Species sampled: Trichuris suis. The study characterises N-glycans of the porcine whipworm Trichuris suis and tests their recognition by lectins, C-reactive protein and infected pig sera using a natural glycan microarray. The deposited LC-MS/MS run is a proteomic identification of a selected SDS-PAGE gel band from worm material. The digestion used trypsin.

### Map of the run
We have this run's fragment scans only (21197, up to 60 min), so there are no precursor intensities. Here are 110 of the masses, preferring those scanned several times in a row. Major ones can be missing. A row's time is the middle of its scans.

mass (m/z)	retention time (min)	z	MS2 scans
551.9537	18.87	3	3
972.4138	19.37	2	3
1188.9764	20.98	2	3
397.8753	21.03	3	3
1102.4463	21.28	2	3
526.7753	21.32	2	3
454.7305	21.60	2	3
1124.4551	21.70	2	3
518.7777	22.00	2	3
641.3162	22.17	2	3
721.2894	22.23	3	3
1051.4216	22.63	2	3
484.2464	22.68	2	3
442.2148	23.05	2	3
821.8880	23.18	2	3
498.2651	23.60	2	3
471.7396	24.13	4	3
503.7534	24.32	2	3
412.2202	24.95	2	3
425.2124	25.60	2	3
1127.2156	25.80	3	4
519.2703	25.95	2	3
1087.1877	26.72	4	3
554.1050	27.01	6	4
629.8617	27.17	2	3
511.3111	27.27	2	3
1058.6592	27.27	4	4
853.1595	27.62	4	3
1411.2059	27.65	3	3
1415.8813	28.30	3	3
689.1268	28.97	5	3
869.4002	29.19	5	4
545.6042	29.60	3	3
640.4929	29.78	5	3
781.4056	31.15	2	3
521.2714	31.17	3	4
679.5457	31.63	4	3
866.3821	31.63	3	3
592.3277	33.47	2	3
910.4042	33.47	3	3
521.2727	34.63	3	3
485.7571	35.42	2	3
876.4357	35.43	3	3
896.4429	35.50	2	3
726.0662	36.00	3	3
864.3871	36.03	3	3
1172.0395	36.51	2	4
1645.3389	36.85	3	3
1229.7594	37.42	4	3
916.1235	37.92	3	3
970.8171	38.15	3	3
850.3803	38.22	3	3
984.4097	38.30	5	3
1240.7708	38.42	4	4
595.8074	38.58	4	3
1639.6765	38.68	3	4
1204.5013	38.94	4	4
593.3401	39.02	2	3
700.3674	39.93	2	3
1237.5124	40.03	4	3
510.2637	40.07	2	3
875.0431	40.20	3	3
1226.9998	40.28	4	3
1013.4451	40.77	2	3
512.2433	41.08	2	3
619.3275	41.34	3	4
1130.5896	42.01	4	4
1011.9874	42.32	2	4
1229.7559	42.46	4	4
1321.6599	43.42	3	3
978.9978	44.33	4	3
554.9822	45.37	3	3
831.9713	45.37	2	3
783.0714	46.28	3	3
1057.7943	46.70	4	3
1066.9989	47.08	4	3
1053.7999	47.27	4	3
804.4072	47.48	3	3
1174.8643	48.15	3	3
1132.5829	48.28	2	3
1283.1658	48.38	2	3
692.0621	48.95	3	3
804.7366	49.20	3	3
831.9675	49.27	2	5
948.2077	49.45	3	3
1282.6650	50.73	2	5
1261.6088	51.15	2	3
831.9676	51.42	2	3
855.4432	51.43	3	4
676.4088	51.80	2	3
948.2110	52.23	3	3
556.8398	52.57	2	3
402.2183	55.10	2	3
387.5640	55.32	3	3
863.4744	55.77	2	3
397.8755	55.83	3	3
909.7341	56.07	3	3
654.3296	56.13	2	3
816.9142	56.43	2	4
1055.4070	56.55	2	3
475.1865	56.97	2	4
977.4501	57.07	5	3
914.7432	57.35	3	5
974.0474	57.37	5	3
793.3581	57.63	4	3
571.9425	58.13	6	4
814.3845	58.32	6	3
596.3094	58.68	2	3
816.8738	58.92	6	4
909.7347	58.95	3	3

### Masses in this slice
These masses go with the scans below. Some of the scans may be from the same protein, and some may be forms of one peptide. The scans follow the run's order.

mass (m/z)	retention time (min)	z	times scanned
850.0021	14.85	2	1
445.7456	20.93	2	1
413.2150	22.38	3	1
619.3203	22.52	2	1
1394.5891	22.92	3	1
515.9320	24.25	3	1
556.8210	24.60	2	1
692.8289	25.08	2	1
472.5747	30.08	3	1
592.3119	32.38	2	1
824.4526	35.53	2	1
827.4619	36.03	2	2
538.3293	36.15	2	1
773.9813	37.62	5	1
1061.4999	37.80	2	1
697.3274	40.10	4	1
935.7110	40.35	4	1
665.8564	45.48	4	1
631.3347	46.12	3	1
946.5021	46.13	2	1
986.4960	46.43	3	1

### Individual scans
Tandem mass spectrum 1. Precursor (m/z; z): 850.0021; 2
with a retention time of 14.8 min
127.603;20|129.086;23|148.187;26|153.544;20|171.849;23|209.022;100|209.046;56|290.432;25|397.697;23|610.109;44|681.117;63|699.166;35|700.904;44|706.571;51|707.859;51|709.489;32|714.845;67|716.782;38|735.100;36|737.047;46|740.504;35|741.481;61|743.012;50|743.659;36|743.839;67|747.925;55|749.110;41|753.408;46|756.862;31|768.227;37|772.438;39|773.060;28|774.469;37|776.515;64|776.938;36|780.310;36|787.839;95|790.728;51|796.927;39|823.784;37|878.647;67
Annotation: none
Possible identities: none found

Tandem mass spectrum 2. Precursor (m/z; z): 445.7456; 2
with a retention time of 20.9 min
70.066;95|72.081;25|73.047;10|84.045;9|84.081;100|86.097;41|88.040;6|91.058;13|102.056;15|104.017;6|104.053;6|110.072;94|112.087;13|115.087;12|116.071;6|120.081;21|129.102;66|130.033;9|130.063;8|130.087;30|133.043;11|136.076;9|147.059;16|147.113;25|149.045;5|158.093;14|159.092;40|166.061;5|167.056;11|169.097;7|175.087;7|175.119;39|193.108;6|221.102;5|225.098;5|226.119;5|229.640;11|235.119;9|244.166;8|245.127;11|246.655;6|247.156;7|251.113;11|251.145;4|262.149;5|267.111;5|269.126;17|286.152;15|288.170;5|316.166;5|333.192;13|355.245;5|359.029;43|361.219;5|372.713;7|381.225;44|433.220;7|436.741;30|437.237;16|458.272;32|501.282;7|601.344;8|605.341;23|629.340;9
Annotation:
- y_1 +R, 175.119
- y_2 +S, 262.149
- y_3 +V, 361.219
- y_4 +P, 458.272
- y_4(2+), 229.640
- y_5 +F, 605.341
- y_6(2+) +R, 381.225
- b_2 +ER, 286.152
- b_3 +F, 433.220
- b_5 +PV, 629.340
- y_1-17, 158.093
- y_2-17, 245.127
- y_6-17(2+), 372.713
- b_2-17, 269.126
- a_1, 102.056
- a_5, 601.344
- prec-18(2+), 436.741
- prec-17(2+), 437.237
- P immonium, 70.066
- V immonium, 72.081
- E-18 immonium, 84.045
- R-17 immonium, 112.087
- F immonium, 120.081
Possible identities:
1. ERFPVSR (confident)

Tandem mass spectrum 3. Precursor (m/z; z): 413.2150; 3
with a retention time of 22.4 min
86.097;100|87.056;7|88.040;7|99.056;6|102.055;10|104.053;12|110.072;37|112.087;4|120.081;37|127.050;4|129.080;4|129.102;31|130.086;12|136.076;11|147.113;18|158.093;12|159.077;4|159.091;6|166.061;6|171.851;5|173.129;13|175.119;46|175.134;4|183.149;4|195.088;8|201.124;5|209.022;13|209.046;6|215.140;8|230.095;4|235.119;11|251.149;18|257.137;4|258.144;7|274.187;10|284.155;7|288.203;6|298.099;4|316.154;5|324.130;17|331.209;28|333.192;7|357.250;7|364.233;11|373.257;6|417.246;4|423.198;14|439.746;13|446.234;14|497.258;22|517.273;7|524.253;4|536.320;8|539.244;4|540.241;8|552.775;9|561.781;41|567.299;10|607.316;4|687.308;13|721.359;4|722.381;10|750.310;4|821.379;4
Annotation:
- y_1 +R, 175.119
- y_2 +V, 274.187
- y_3 +G, 331.209
- y_4 +D, 446.234
- y_5 +A, 517.273
- b_2 +IH, 251.149
- b_3 +I, 364.233
- b_6 +ADG, 607.316
- b_7 +N, 721.359
- y_1-17, 158.093
- L/I immonium, 86.097
- N immonium, 87.056
- D immonium, 88.040
- H immonium, 110.072
- R-17 immonium, 112.087
Possible identities:
1. IHIADGNADGVR (confident)

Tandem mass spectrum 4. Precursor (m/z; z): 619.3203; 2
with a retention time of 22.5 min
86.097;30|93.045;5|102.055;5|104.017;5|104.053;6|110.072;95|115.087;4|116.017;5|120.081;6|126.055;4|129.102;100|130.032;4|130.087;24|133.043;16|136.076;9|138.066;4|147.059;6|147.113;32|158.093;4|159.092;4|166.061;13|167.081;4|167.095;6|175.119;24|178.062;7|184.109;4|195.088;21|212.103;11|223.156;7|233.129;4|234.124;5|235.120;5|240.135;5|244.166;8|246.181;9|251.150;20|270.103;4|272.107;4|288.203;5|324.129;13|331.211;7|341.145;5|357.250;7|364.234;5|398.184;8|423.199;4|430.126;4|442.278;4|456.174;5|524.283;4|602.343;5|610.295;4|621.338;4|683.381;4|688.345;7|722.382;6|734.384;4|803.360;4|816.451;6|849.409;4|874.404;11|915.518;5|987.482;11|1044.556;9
Same neutral mass as scan 3, at another charge and at about the same time. The peaks in common include that scan's b_2, b_3, y_1 and y_3.
Annotation:
- y_1 +R, 175.119
- y_3 +GV, 331.211
- y_7, 688.345
- y_8 +D, 803.360
- y_9 +A, 874.404
- y_10 +I, 987.482
- b_2 +IH, 251.150
- b_3 +I, 364.234
- y_1-17, 158.093
- a_2, 223.156
- L/I immonium, 86.097
- H immonium, 110.072
Possible identities:
1. IHIADGNADGVR (confident)
Probably mixed in: GHEVVDTGSPIK (2+, m/z 619.82): y_1 147.113, b_2 195.088, b_3 324.129, y_3 357.250, b_4 423.199, y_8 816.451, y_9 915.518, y_10 1044.556

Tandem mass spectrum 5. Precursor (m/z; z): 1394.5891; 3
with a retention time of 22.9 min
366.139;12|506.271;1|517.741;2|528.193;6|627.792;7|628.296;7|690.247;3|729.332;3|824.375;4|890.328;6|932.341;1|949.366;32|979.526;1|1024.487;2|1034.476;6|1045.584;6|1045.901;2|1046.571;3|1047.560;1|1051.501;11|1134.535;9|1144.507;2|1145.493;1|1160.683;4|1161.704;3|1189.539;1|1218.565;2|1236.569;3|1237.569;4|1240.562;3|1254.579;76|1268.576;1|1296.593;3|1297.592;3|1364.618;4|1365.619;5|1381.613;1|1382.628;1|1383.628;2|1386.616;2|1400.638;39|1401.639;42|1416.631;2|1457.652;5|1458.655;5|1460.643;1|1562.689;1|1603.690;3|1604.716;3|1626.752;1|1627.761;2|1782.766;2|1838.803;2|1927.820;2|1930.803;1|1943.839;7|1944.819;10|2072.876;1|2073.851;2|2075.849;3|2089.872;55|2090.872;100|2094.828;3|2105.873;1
Annotation: none
Possible identities: unidentified

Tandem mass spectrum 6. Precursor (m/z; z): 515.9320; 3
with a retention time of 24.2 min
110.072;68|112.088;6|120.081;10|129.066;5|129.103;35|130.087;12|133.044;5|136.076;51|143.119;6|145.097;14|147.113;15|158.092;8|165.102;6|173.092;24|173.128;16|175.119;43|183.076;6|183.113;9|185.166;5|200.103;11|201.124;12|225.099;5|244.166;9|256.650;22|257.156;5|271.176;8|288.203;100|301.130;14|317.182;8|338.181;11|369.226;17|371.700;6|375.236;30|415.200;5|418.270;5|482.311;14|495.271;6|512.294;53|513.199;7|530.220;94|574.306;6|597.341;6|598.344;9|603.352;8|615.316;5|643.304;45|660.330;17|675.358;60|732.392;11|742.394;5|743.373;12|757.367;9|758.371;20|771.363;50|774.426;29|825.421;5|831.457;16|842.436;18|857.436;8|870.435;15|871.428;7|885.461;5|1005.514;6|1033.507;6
Annotation:
- y_1 +R, 175.119
- y_2 +L, 288.203
- y_3 +S, 375.236
- y_4 +H, 512.294
- y_4(2+), 256.650
- y_5 +Y, 675.358
- y_5(2+), 338.181
- y_6 +V, 774.426
- b_4, 530.220
- b_5 +L, 643.304
- b_6 +Q, 771.363
- b_7 +V, 870.435
- y_1-17, 158.092
- y_2-17, 271.176
- y_4-17, 495.271
- y_7-17, 885.461
- b_4-17, 513.199
- a_6, 743.373
- a_7, 842.436
- internal-SL-28, 173.128
- internal-SL-18, 183.113
- internal-SL, 201.124
- internal-HS, 225.099
- internal-YH, 301.130
- H immonium, 110.072
- R-17 immonium, 112.088
- Y immonium, 136.076
Possible identities:
1. REEDLQVYHSLR via the M+1 peak (confident)

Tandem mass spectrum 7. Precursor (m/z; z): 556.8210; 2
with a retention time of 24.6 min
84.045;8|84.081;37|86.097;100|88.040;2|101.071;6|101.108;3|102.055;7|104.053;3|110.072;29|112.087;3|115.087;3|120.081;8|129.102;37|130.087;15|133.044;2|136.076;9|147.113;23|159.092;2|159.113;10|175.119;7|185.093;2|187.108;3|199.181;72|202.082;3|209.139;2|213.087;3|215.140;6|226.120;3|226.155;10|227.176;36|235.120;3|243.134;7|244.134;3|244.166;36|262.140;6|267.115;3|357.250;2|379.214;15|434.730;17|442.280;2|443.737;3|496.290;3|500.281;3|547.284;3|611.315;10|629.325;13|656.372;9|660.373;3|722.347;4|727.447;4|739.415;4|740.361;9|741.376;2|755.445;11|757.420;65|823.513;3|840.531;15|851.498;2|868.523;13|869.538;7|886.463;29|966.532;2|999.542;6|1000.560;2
Annotation:
- y_1 +K, 147.113
- y_2 +D, 262.140
- y_4 +RE, 547.284
- y_5 +L, 660.373
- y_6 +P, 757.420
- y_6(2+), 379.214
- y_7 +E, 886.463
- y_7(2+), 443.737
- y_8 +L, 999.542
- y_8(2+), 500.281
- b_2 +LL, 227.176
- b_7, 851.498
- b_8 +D, 966.532
- y_1-18, 129.102
- y_1-17, 130.087
- y_6-18, 739.415
- y_7-18(2+), 434.730
- a_2, 199.181
- internal-LE-28, 215.140
- internal-LE, 243.134
- internal-EPLR, 496.290
- internal-PLRED, 611.315
- E-18 immonium, 84.045
- K-17 immonium, 84.081
- L/I immonium, 86.097
- D immonium, 88.040
- K immonium, 101.108
- E immonium, 102.055
- R-17 immonium, 112.087
Possible identities:
1. LLEPLREDK (confident)

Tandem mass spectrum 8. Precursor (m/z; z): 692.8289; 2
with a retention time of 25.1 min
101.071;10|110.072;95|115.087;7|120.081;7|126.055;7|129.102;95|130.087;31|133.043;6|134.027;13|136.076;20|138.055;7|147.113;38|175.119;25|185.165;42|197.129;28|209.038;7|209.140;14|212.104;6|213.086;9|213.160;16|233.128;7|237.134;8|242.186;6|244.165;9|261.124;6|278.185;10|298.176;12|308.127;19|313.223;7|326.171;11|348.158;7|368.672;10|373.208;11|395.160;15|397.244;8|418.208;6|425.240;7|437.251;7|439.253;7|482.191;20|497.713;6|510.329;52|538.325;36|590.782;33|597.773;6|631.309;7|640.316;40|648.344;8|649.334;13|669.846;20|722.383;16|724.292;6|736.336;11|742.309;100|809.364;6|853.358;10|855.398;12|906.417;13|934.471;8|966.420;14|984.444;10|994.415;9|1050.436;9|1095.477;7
Annotation: none
Possible identities: unknown

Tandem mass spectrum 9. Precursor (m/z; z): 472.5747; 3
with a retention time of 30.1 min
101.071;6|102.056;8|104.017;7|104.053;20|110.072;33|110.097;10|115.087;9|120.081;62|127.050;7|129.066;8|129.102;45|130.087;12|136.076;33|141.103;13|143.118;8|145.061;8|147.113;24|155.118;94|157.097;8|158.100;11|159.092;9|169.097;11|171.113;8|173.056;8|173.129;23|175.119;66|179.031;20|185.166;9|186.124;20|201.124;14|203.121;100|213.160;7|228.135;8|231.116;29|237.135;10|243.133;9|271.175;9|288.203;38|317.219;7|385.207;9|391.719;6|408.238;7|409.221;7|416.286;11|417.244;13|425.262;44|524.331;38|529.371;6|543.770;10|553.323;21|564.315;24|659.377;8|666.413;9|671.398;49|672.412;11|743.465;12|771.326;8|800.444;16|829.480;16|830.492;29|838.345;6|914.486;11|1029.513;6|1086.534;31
Annotation:
- y_1 +R, 175.119
- y_2 +L, 288.203
- y_3 +H, 425.262
- y_4 +V, 524.331
- y_5 +F, 671.398
- y_6 +E, 800.444
- y_7 +N, 914.486
- y_8 +D, 1029.513
- y_9 +G, 1086.534
- y_9(2+), 543.770
- b_2 +VM, 231.116
- y_2-17, 271.175
- y_3-17, 408.238
- y_6-18(2+), 391.719
- a_2, 203.121
- internal-VG-28, 129.102
- internal-GD-28, 145.061
- internal-VG, 157.097
- internal-GD, 173.056
- internal-VH, 237.135
- E immonium, 102.056
- M immonium, 104.053
- H immonium, 110.072
- F immonium, 120.081
Possible identities:
1. VMVGDNEFVHLR (confident)

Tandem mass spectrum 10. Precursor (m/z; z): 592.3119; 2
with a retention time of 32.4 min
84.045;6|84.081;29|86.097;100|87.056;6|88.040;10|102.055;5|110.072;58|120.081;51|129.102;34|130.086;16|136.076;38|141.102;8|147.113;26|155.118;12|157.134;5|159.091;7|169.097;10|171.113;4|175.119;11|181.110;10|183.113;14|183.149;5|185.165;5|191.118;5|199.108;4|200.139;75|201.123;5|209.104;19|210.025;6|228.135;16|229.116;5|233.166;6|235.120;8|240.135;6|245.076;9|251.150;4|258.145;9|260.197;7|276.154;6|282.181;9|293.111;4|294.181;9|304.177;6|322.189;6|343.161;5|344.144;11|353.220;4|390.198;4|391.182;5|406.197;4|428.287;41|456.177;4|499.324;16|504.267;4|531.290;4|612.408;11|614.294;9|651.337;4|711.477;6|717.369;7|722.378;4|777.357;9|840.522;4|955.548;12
Annotation:
- y_1 +K, 147.113
- y_2 +F, 294.181
- b_2 +HA, 209.104
- b_3 +I, 322.189
- b_5 +YE, 614.294
- b_6 +Y, 777.357
- y_1-18, 129.102
- y_1-17, 130.086
- b_3-18, 304.177
- a_2, 181.110
- internal-YE, 293.111
- internal-IYE, 406.197
- internal-YEY, 456.177
- E-18 immonium, 84.045
- K-17 immonium, 84.081
- L/I immonium, 86.097
- E immonium, 102.055
- H immonium, 110.072
- F immonium, 120.081
- Y immonium, 136.076
Possible identities:
1. HAIYEYLFK (confident)

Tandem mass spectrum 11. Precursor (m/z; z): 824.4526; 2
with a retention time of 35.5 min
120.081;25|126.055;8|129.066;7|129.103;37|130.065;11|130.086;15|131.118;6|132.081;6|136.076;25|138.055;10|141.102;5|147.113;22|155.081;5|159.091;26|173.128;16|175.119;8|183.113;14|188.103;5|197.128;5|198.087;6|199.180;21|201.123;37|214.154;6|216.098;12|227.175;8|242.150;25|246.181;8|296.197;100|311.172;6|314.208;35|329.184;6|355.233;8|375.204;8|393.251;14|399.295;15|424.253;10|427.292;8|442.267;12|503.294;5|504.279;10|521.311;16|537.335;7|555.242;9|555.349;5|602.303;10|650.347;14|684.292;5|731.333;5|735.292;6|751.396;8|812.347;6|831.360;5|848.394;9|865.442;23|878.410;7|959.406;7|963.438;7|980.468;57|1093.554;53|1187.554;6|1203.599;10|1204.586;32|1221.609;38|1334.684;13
Annotation:
- y_1 +K, 147.113
- y_2 +V, 246.181
- y_3 +F, 393.251
- y_4 +Q, 521.311
- y_5 +E, 650.347
- y_6 +T, 751.396
- y_7 +N, 865.442
- y_8 +D, 980.468
- y_9 +I, 1093.554
- y_10 +Q, 1221.609
- y_11 +I, 1334.684
- b_2 +IS, 201.123
- b_3 +L, 314.208
- b_4 +I, 427.292
- b_5 +Q, 555.349
- y_1-18, 129.103
- y_1-17, 130.086
- y_4-18, 503.294
- y_4-17, 504.279
- y_8-17, 963.438
- y_10-18, 1203.599
- y_10-17, 1204.586
- y_10-18(2+), 602.303
- b_2-18, 183.113
- b_3-18, 296.197
- b_5-18, 537.335
- a_2, 173.128
- a_4, 399.295
- internal-NT-28, 188.103
- internal-NT-18, 198.087
- internal-LI-28, 199.180
- internal-IQ-28, 214.154
- internal-NT, 216.098
- internal-LI, 227.175
- internal-IQ, 242.150
- internal-LIQ, 355.233
- internal-QFV, 375.204
- internal-SLIQ, 442.267
- F immonium, 120.081
Possible identities:
1. ISLIQIDNTEQFVK (confident)

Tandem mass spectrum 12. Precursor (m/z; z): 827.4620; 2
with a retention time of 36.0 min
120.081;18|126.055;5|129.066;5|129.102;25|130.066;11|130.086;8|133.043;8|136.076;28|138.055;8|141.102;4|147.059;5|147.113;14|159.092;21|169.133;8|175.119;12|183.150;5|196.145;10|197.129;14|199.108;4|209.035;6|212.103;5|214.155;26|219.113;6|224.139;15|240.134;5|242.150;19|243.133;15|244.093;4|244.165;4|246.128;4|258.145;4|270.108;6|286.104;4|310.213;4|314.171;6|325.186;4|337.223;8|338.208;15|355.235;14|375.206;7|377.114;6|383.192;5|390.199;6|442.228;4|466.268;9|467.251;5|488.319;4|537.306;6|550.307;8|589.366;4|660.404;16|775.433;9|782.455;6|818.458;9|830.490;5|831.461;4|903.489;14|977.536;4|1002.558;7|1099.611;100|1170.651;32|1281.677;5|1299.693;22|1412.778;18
Annotation:
- y_1 +R, 175.119
- y_4 +SIL, 488.319
- y_5 +T, 589.366
- y_6 +A, 660.404
- y_7 +D, 775.433
- y_8 +Q, 903.489
- y_9 +V, 1002.558
- y_10 +P, 1099.611
- y_10(2+), 550.307
- y_11 +A, 1170.651
- y_12 +E, 1299.693
- y_13 +L, 1412.778
- b_2 +QL, 242.150
- b_3 +L, 355.235
- y_12-18, 1281.677
- b_2-18, 224.139
- b_3-18, 337.223
- b_3-17, 338.208
- b_4-18, 466.268
- b_4-17, 467.251
- b_5-18, 537.306
- a_2, 214.155
- prec-18(2+), 818.458
- internal-PV-28, 169.133
- internal-PV, 197.129
- internal-LE, 243.133
- internal-QD, 244.093
- internal-LEA, 314.171
- internal-PVQ, 325.186
Possible identities:
1. QLLEAPVQDATSILR (confident)

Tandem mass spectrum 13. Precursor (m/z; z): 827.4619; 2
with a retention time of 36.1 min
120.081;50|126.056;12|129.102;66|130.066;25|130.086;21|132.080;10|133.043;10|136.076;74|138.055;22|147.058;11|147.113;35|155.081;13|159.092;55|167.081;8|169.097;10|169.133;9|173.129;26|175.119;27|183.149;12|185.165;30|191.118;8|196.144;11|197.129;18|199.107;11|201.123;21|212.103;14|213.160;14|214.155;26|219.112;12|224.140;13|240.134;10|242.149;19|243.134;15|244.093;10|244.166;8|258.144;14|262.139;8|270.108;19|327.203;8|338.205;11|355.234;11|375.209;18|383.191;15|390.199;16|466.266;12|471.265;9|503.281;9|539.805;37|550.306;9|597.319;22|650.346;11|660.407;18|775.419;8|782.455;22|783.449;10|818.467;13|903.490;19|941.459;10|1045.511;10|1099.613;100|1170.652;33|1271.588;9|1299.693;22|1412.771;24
Same precursor as scan 12 and at about the same time. Recurring here: that scan's y_6, y_7, y_8, y_10, y_10(2+), y_11, y_12 and y_13.
Annotation:
- y_1 +R, 175.119
- y_6, 660.407
- y_7 +D, 775.419
- y_8 +Q, 903.490
- y_10 +PV, 1099.613
- y_10(2+), 550.306
- y_11 +A, 1170.652
- y_12 +E, 1299.693
- y_12(2+), 650.346
- y_13 +L, 1412.771
- b_2 +QL, 242.149
- b_3 +L, 355.234
- b_2-18, 224.140
- b_3-17, 338.205
- b_4-18, 466.266
- a_2, 214.155
- prec-18(2+), 818.467
Possible identities:
1. QLLEAPVQDATSILR (confident)

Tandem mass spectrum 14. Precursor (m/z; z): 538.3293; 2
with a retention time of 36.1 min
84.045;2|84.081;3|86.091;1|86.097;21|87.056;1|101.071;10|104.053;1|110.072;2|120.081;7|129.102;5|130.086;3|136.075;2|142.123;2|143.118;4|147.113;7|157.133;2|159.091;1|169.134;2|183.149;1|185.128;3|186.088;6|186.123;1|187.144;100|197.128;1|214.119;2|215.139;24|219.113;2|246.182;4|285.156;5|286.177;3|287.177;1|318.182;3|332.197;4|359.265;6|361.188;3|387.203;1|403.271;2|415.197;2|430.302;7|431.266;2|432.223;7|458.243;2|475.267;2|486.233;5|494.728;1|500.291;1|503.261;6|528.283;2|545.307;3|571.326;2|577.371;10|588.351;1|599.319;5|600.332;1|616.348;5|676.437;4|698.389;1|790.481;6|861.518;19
Annotation:
- y_1 +K, 147.113
- y_2 +V, 246.182
- y_3 +L, 359.265
- y_4 +A, 430.302
- y_5 +F, 577.371
- y_6 +V, 676.437
- y_7 +N, 790.481
- y_8 +A, 861.518
- y_8(2+), 431.266
- b_2 +TL, 215.139
- b_3 +A, 286.177
- y_1-18, 129.102
- y_1-17, 130.086
- b_2-18, 197.128
- a_2, 187.144
- internal-LA-28, 157.133
- internal-LA, 185.128
- internal-AN, 186.088
- internal-NV-28, 186.123
- internal-NV, 214.119
- internal-FA, 219.113
- internal-ANV, 285.156
- internal-VFA, 318.182
- internal-FAL, 332.197
- internal-NVF, 361.188
- internal-ANVF, 432.223
- K-17 immonium, 84.081
- L/I immonium, 86.097
- N immonium, 87.056
- F immonium, 120.081
Possible identities:
1. TLANVFALVK (confident)

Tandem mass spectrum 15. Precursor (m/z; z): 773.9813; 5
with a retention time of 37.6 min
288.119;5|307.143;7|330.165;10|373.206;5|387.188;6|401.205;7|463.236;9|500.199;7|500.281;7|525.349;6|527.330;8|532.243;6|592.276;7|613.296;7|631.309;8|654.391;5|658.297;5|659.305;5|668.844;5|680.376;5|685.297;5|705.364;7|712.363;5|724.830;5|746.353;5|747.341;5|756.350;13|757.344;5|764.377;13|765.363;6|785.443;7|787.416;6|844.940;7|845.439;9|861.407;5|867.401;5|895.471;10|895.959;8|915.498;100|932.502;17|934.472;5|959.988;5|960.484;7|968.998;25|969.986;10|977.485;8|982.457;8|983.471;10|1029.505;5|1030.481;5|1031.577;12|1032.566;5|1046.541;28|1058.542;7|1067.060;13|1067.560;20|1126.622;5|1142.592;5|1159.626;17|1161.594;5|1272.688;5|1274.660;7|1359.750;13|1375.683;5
Annotation:
- y_4, 525.349
- y_5 +E, 654.391
- y_6 +M, 785.443
- y_7 +F, 932.502
- y_8 +V, 1031.577
- y_9 +Q, 1159.626
- y_10 +L, 1272.688
- y_11 +S, 1359.750
- y_11(2+), 680.376
- y_13(2+) +DV, 787.416
- y_14(2+) +D, 844.940
- y_15(2+) +T, 895.471
- y_16(2+) +F, 968.998
- y_18(2+) +PV, 1067.060
- y_23(2+), 1274.660
- b_11(2+), 631.309
- b_17(2+), 867.401
- y_9-17, 1142.592
- y_16-18(2+), 959.988
- y_16-17(2+), 960.484
- y_18-17(2+), 1058.542
- b_20-17(2+), 1030.481
- internal-GTE, 288.119
- y_14(2+)+i, 845.439
- y_18(2+)+i, 1067.560
Possible identities:
1. VNPSLTHN(+0.98)NPWGTEGGAPVFTDDVSLQVFMEHLKK (doubtful)
2. VNPSLTHNN(+0.98)PWGTEGGAPVFTDDVSLQVFMEHLKK (doubtful)
3. VN(+0.98)PSLTHNNPWGTEGGAPVFTDDVSLQVFMEHLKK (doubtful)
4. VNPSLTHNNPWGTEGGAPVFTDDVSLQVFMEHLKK via the M+1 peak (doubtful)

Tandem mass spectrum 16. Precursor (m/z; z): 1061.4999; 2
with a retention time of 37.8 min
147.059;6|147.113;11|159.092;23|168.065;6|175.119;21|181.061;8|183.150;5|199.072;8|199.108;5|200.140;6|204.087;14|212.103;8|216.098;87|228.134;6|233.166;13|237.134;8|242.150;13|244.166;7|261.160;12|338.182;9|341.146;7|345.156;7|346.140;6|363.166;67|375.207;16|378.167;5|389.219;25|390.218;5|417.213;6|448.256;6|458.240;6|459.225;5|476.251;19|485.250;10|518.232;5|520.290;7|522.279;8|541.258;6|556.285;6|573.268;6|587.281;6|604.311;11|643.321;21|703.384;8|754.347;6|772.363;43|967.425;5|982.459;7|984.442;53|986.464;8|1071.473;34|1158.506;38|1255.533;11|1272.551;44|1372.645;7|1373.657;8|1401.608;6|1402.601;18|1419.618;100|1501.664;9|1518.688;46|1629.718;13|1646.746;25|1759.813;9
Annotation:
- y_1 +R, 175.119
- y_2 +Y, 338.182
- y_3 +F, 485.250
- y_4 +A, 556.285
- y_5 +S, 643.321
- y_6 +E, 772.363
- y_8 +PD, 984.442
- y_9 +S, 1071.473
- y_10 +S, 1158.506
- y_11 +N, 1272.551
- y_12 +F, 1419.618
- y_13 +V, 1518.688
- y_14 +Q, 1646.746
- b_2 +SQ, 216.098
- b_3 +F, 363.166
- b_4 +L, 476.251
- b_5 +Q, 604.311
- b_6 +V, 703.384
- y_6-18, 754.347
- y_8-17, 967.425
- y_11-17, 1255.533
- y_12-18, 1401.608
- y_12-17, 1402.601
- y_13-17, 1501.664
- y_14-17, 1629.718
- b_2-17, 199.072
- b_3-18, 345.156
- b_3-17, 346.140
- b_4-18, 458.240
- b_4-17, 459.225
- b_5-17, 587.281
- a_4, 448.256
- internal-QV-28, 200.140
- internal-QV, 228.134
- internal-FL-28, 233.166
- internal-LQ, 242.150
- internal-FL, 261.160
- internal-QFL, 389.219
Possible identities:
1. SQFLQVFNSSPDESAFYR (confident)

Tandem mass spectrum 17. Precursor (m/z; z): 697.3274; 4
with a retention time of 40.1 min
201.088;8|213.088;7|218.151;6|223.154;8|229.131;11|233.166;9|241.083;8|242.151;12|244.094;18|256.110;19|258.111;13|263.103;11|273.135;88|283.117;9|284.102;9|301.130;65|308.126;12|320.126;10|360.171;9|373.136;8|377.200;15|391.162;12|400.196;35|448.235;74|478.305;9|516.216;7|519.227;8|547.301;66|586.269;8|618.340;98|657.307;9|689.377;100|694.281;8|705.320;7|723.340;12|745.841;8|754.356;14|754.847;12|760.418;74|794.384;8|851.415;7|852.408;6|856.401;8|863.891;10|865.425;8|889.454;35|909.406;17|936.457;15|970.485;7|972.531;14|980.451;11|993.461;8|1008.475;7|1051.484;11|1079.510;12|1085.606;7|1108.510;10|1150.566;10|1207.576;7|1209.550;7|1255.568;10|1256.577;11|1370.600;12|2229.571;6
Annotation:
- y_3 +MAR, 377.200
- y_4 +A, 448.235
- y_5 +V, 547.301
- y_6 +A, 618.340
- y_7 +A, 689.377
- y_8 +A, 760.418
- y_9 +E, 889.454
- b_2 +NW, 301.130
- b_3 +V, 400.196
- b_5 +DA, 586.269
- b_6 +A, 657.307
- b_11, 1209.550
- b_15(2+), 754.356
- y_2-17, 229.131
- y_3-17, 360.171
- b_2-18, 283.117
- b_2-17, 284.102
- b_15-17(2+), 745.841
- a_2, 273.135
- internal-AE, 201.088
- internal-VAA, 242.151
- internal-DQ, 244.094
- internal-EQ, 258.111
- internal-FD, 263.103
- internal-GFD, 320.126
- internal-DQE, 373.136
- internal-FDQ, 391.162
Possible identities:
1. NWVDAAEQSAHVAAGFDQEAAAVAMAR (confident)

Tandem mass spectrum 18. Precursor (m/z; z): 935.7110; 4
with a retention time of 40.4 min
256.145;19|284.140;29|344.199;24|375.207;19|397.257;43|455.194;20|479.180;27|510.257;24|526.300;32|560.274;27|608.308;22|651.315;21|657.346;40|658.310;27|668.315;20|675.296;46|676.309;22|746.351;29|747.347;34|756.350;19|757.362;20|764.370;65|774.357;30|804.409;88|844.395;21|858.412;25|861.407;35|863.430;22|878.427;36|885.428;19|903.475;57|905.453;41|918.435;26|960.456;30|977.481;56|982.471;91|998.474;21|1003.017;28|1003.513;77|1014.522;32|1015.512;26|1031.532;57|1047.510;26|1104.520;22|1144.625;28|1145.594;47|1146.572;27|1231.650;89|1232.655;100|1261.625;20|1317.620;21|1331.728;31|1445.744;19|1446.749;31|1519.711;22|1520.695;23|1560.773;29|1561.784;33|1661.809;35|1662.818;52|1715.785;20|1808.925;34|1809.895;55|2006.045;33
Annotation:
- y_3 +HLK, 397.257
- y_4 +E, 526.300
- y_5 +M, 657.346
- y_6 +F, 804.409
- y_7 +V, 903.475
- y_8 +Q, 1031.532
- y_9 +L, 1144.625
- y_10 +S, 1231.650
- y_12 +DV, 1445.744
- y_13 +D, 1560.773
- y_14 +T, 1661.809
- y_15 +F, 1808.925
- y_17(2+) +PV, 1003.017
- b_7(2+), 375.207
- b_8 +N, 863.430
- b_9 +N, 977.481
- b_12 +PWG, 1317.620
- b_14(2+) +TE, 774.357
- y_8-17, 1014.522
- b_9-17, 960.456
- b_17-17, 1715.785
- internal-PVF, 344.199
- internal-FTDD, 479.180
- internal-PVFTD, 560.274
- internal-PVFTDD, 675.296
- y_17(2+)+i, 1003.513
- y_10+i, 1232.655
- y_12+i, 1446.749
- y_13+i, 1561.784
- y_14+i, 1662.818
Possible identities:
1. VNPSLTHNNPWGTEGGAPVFTDDVSLQVFMEHLK via the M+3 peak (confident)

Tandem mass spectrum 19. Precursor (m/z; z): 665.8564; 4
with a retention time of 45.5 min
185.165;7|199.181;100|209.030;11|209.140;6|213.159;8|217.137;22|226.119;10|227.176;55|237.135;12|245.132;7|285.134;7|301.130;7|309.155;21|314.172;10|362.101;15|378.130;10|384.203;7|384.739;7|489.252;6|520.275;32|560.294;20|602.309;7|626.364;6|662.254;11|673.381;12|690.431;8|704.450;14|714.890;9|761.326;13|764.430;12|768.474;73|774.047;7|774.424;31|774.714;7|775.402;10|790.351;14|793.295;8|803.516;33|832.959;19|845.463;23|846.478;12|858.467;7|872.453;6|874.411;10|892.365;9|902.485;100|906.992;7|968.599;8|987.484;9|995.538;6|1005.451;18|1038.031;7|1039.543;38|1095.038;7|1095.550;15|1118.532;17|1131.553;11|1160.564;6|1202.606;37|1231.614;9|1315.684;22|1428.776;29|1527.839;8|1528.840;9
Annotation:
- y_3 +QWR, 489.252
- y_3(2+), 245.132
- y_4 +A, 560.294
- y_5 +I, 673.381
- y_6 +T, 774.424
- y_7 +A, 845.463
- y_8 +G, 902.485
- y_9 +H, 1039.543
- y_9(2+), 520.275
- y_10 +Y, 1202.606
- y_11 +I, 1315.684
- y_12 +L, 1428.776
- y_12(2+), 714.890
- y_13 +V, 1527.839
- y_13(2+), 764.430
- y_14(2+) +H, 832.959
- y_18(2+), 1095.038
- y_19(2+) +M, 1160.564
- y_19(3+), 774.047
- b_2 +IL, 227.176
- b_10, 1231.614
- a_2, 199.181
- internal-VL-28, 185.165
- internal-HV-28, 209.140
- internal-VL, 213.159
- internal-HV, 237.135
- internal-FH, 285.134
- internal-YH, 301.130
- internal-MDD, 362.101
- internal-DDF, 378.130
- internal-FHV, 384.203
- y_13+i, 1528.840
Possible identities:
1. ILLMDDFFHVLIYHGATIAQWR via the M+1 peak (confident)

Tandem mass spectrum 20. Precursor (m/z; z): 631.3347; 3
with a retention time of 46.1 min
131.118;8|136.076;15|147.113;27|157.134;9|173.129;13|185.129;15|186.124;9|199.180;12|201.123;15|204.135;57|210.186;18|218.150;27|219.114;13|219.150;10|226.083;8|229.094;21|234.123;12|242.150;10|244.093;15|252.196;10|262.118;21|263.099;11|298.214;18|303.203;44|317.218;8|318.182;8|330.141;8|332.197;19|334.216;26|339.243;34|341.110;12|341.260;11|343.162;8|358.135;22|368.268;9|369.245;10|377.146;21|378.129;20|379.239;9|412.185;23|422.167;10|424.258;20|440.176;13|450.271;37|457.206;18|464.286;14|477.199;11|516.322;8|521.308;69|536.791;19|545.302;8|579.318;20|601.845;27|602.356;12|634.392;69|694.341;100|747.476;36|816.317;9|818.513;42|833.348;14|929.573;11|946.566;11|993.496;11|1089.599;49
Annotation:
- y_1 +K, 147.113
- y_2 +G, 204.135
- y_3 +V, 303.203
- y_4 +F, 450.271
- y_5 +A, 521.308
- y_6 +I, 634.392
- y_7 +L, 747.476
- y_8 +A, 818.513
- y_9 +Q, 946.566
- b_3 +GGN, 229.094
- b_4 +E, 358.135
- b_5 +V, 457.206
- b_8 +NFD, 833.348
- y_2-18, 186.124
- b_4-17, 341.110
- b_5-17, 440.176
- b_8-17, 816.317
- a_4, 330.141
- internal-ALI, 298.214
- internal-AFV, 318.182
- internal-IAF, 332.197
- internal-NEV, 343.162
- internal-NFD, 377.146
Possible identities:
1. GGNEVNFDLQALIAFVGK (confident)

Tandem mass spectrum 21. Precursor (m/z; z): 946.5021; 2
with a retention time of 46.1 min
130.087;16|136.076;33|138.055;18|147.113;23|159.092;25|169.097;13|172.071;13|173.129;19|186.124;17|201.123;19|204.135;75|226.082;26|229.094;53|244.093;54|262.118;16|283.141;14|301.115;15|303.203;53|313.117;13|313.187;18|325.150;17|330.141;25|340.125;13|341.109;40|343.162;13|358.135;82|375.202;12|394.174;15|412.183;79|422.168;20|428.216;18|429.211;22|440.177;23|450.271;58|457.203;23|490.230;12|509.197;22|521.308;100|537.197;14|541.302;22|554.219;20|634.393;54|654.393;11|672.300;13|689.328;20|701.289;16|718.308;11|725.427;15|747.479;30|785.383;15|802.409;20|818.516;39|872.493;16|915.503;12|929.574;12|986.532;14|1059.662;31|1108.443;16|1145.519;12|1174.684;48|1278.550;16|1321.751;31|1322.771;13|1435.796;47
The same neutral mass as scan 20, at another charge and at about the same time. Recurring here: scan 20's y_1, y_2, y_3, y_4, y_5, y_6, y_7 and y_8.
Annotation:
- y_1 +K, 147.113
- y_2 +G, 204.135
- y_3 +V, 303.203
- y_4 +F, 450.271
- y_5 +A, 521.308
- y_6 +I, 634.393
- y_7 +L, 747.479
- y_8 +A, 818.516
- y_10 +LQ, 1059.662
- y_11 +D, 1174.684
- y_12 +F, 1321.751
- y_13 +N, 1435.796
- b_3 +GGN, 229.094
- b_4 +E, 358.135
- b_5 +V, 457.203
- b_11, 1145.519
- y_1-17, 130.087
- y_2-18, 186.124
- b_4-18, 340.125
- b_4-17, 341.109
- b_5-17, 440.177
- b_6-17, 554.219
- b_7-17, 701.289
- a_4, 330.141
- a_5, 429.211
- internal-GN, 172.071
- internal-NE-18, 226.082
- internal-NE, 244.093
- internal-NF, 262.118
- internal-GNE, 301.115
- internal-LQA, 313.187
- internal-NEV-18, 325.150
- internal-NEV, 343.162
- internal-AFVG, 375.202
- internal-DLQA, 428.216
- internal-EVNF, 490.230
Possible identities:
1. GGNEVNFDLQALIAFVGK (confident)

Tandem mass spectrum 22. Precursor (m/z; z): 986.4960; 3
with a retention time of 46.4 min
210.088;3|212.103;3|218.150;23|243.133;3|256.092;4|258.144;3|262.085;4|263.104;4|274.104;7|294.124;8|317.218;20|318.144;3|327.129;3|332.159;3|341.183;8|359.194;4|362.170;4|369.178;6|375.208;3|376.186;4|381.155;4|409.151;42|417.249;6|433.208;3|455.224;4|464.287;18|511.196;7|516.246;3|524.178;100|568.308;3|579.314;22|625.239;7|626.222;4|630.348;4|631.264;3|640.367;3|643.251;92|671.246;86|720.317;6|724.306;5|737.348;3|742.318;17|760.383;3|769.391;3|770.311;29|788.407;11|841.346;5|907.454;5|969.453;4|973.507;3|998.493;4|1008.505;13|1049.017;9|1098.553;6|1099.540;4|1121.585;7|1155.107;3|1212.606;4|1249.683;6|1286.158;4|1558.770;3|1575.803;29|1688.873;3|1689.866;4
Annotation:
- y_3 +LER, 417.249
- y_6 +EVD, 760.383
- y_7 +F, 907.454
- y_8 +T, 1008.505
- y_9 +I, 1121.585
- y_10 +K, 1249.683
- y_13 +PND, 1575.803
- y_13(2+), 788.407
- y_14 +L, 1688.873
- y_16(2+) +C(+57.02)F, 998.493
- y_17(2+) +T, 1049.017
- y_18(2+) +V, 1098.553
- y_19(2+) +L, 1155.107
- y_20(2+) +D, 1212.606
- y_21(2+) +F, 1286.158
- b_3 +ESG, 274.104
- b_19(2+), 1099.540
- y_13-17, 1558.770
- b_3-18, 256.092
- b_4-18, 369.178
- b_5-18, 516.246
- b_6-18, 631.264
- y_14+i, 1689.866
Possible identities:
1. ESGLFDLVTC(+57.02)FLPNDKITFEVDLER (confident)

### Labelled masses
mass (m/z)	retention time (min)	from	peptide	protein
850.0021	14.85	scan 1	unknown	-
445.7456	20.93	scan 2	ERFPVSR	Protein transport protein SEC23 (A0A085NE30)
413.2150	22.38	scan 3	IHIADGNADGVR	Uncharacterized protein (A0A085N8Y7)
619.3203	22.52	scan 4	IHIADGNADGVR	Uncharacterized protein (A0A085N8Y7)
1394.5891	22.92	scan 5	unknown	-
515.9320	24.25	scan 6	REEDLQVYHSLR via the M+1 peak	Uncharacterized protein (A0A085N8Y7)
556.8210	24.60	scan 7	LLEPLREDK	Uncharacterized protein (A0A085N8Y7)
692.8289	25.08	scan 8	unknown	-
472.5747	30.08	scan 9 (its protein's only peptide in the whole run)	VMVGDNEFVHLR	Cystatin domain-containing protein (A0A085LUN7) (rests on one peptide)
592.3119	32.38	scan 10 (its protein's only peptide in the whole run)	HAIYEYLFK	SGF29 C-terminal domain-containing protein (A0A085MU63) (rests on one peptide)
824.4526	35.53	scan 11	ISLIQIDNTEQFVK	Uncharacterized protein (A0A085N8Y7)
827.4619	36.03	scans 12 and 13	QLLEAPVQDATSILR	Protein transport protein SEC23 (A0A085NE30)
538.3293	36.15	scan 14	TLANVFALVK	Uncharacterized protein (A0A085N8Y7)
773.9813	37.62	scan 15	VNPSLTHN(+0.98)NPWGTEGGAPVFTDDVSLQVFMEHLKK (only a guess)	Protein transport protein SEC23 (A0A085NE30), if the peptide is right
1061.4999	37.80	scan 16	SQFLQVFNSSPDESAFYR	Protein transport protein SEC23 (A0A085NE30)
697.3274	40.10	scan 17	NWVDAAEQSAHVAAGFDQEAAAVAMAR	Protein transport protein SEC23 (A0A085NE30)
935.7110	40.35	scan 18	VNPSLTHNNPWGTEGGAPVFTDDVSLQVFMEHLK via the M+3 peak	Protein transport protein SEC23 (A0A085NE30)
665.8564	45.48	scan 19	ILLMDDFFHVLIYHGATIAQWR via the M+1 peak	Protein transport protein SEC23 (A0A085NE30)
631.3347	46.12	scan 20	GGNEVNFDLQALIAFVGK	Uncharacterized protein (A0A085N8Y7)
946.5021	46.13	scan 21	GGNEVNFDLQALIAFVGK	Uncharacterized protein (A0A085N8Y7)
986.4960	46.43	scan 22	ESGLFDLVTC(+57.02)FLPNDKITFEVDLER	Uncharacterized protein (A0A085N8Y7)

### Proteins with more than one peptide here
- Scans 2, 12, 13, 16, 17, 18 and 19: 6 peptides of Protein transport protein SEC23 (M514_13949, A0A085NE30). These scans cover residues 512-538, 598-615, 658-679, 694-715 and 733-766 of its 774 residues. Scan 15 may belong here too.
- Scans 3, 4, 6, 7, 11, 14, 20, 21 and 22: 7 peptides of Uncharacterized protein (M513_03912, A0A085N8Y7). These scans cover residues 431-439, 466-477, 484-501, 505-516 and 522-570 of its 640 residues.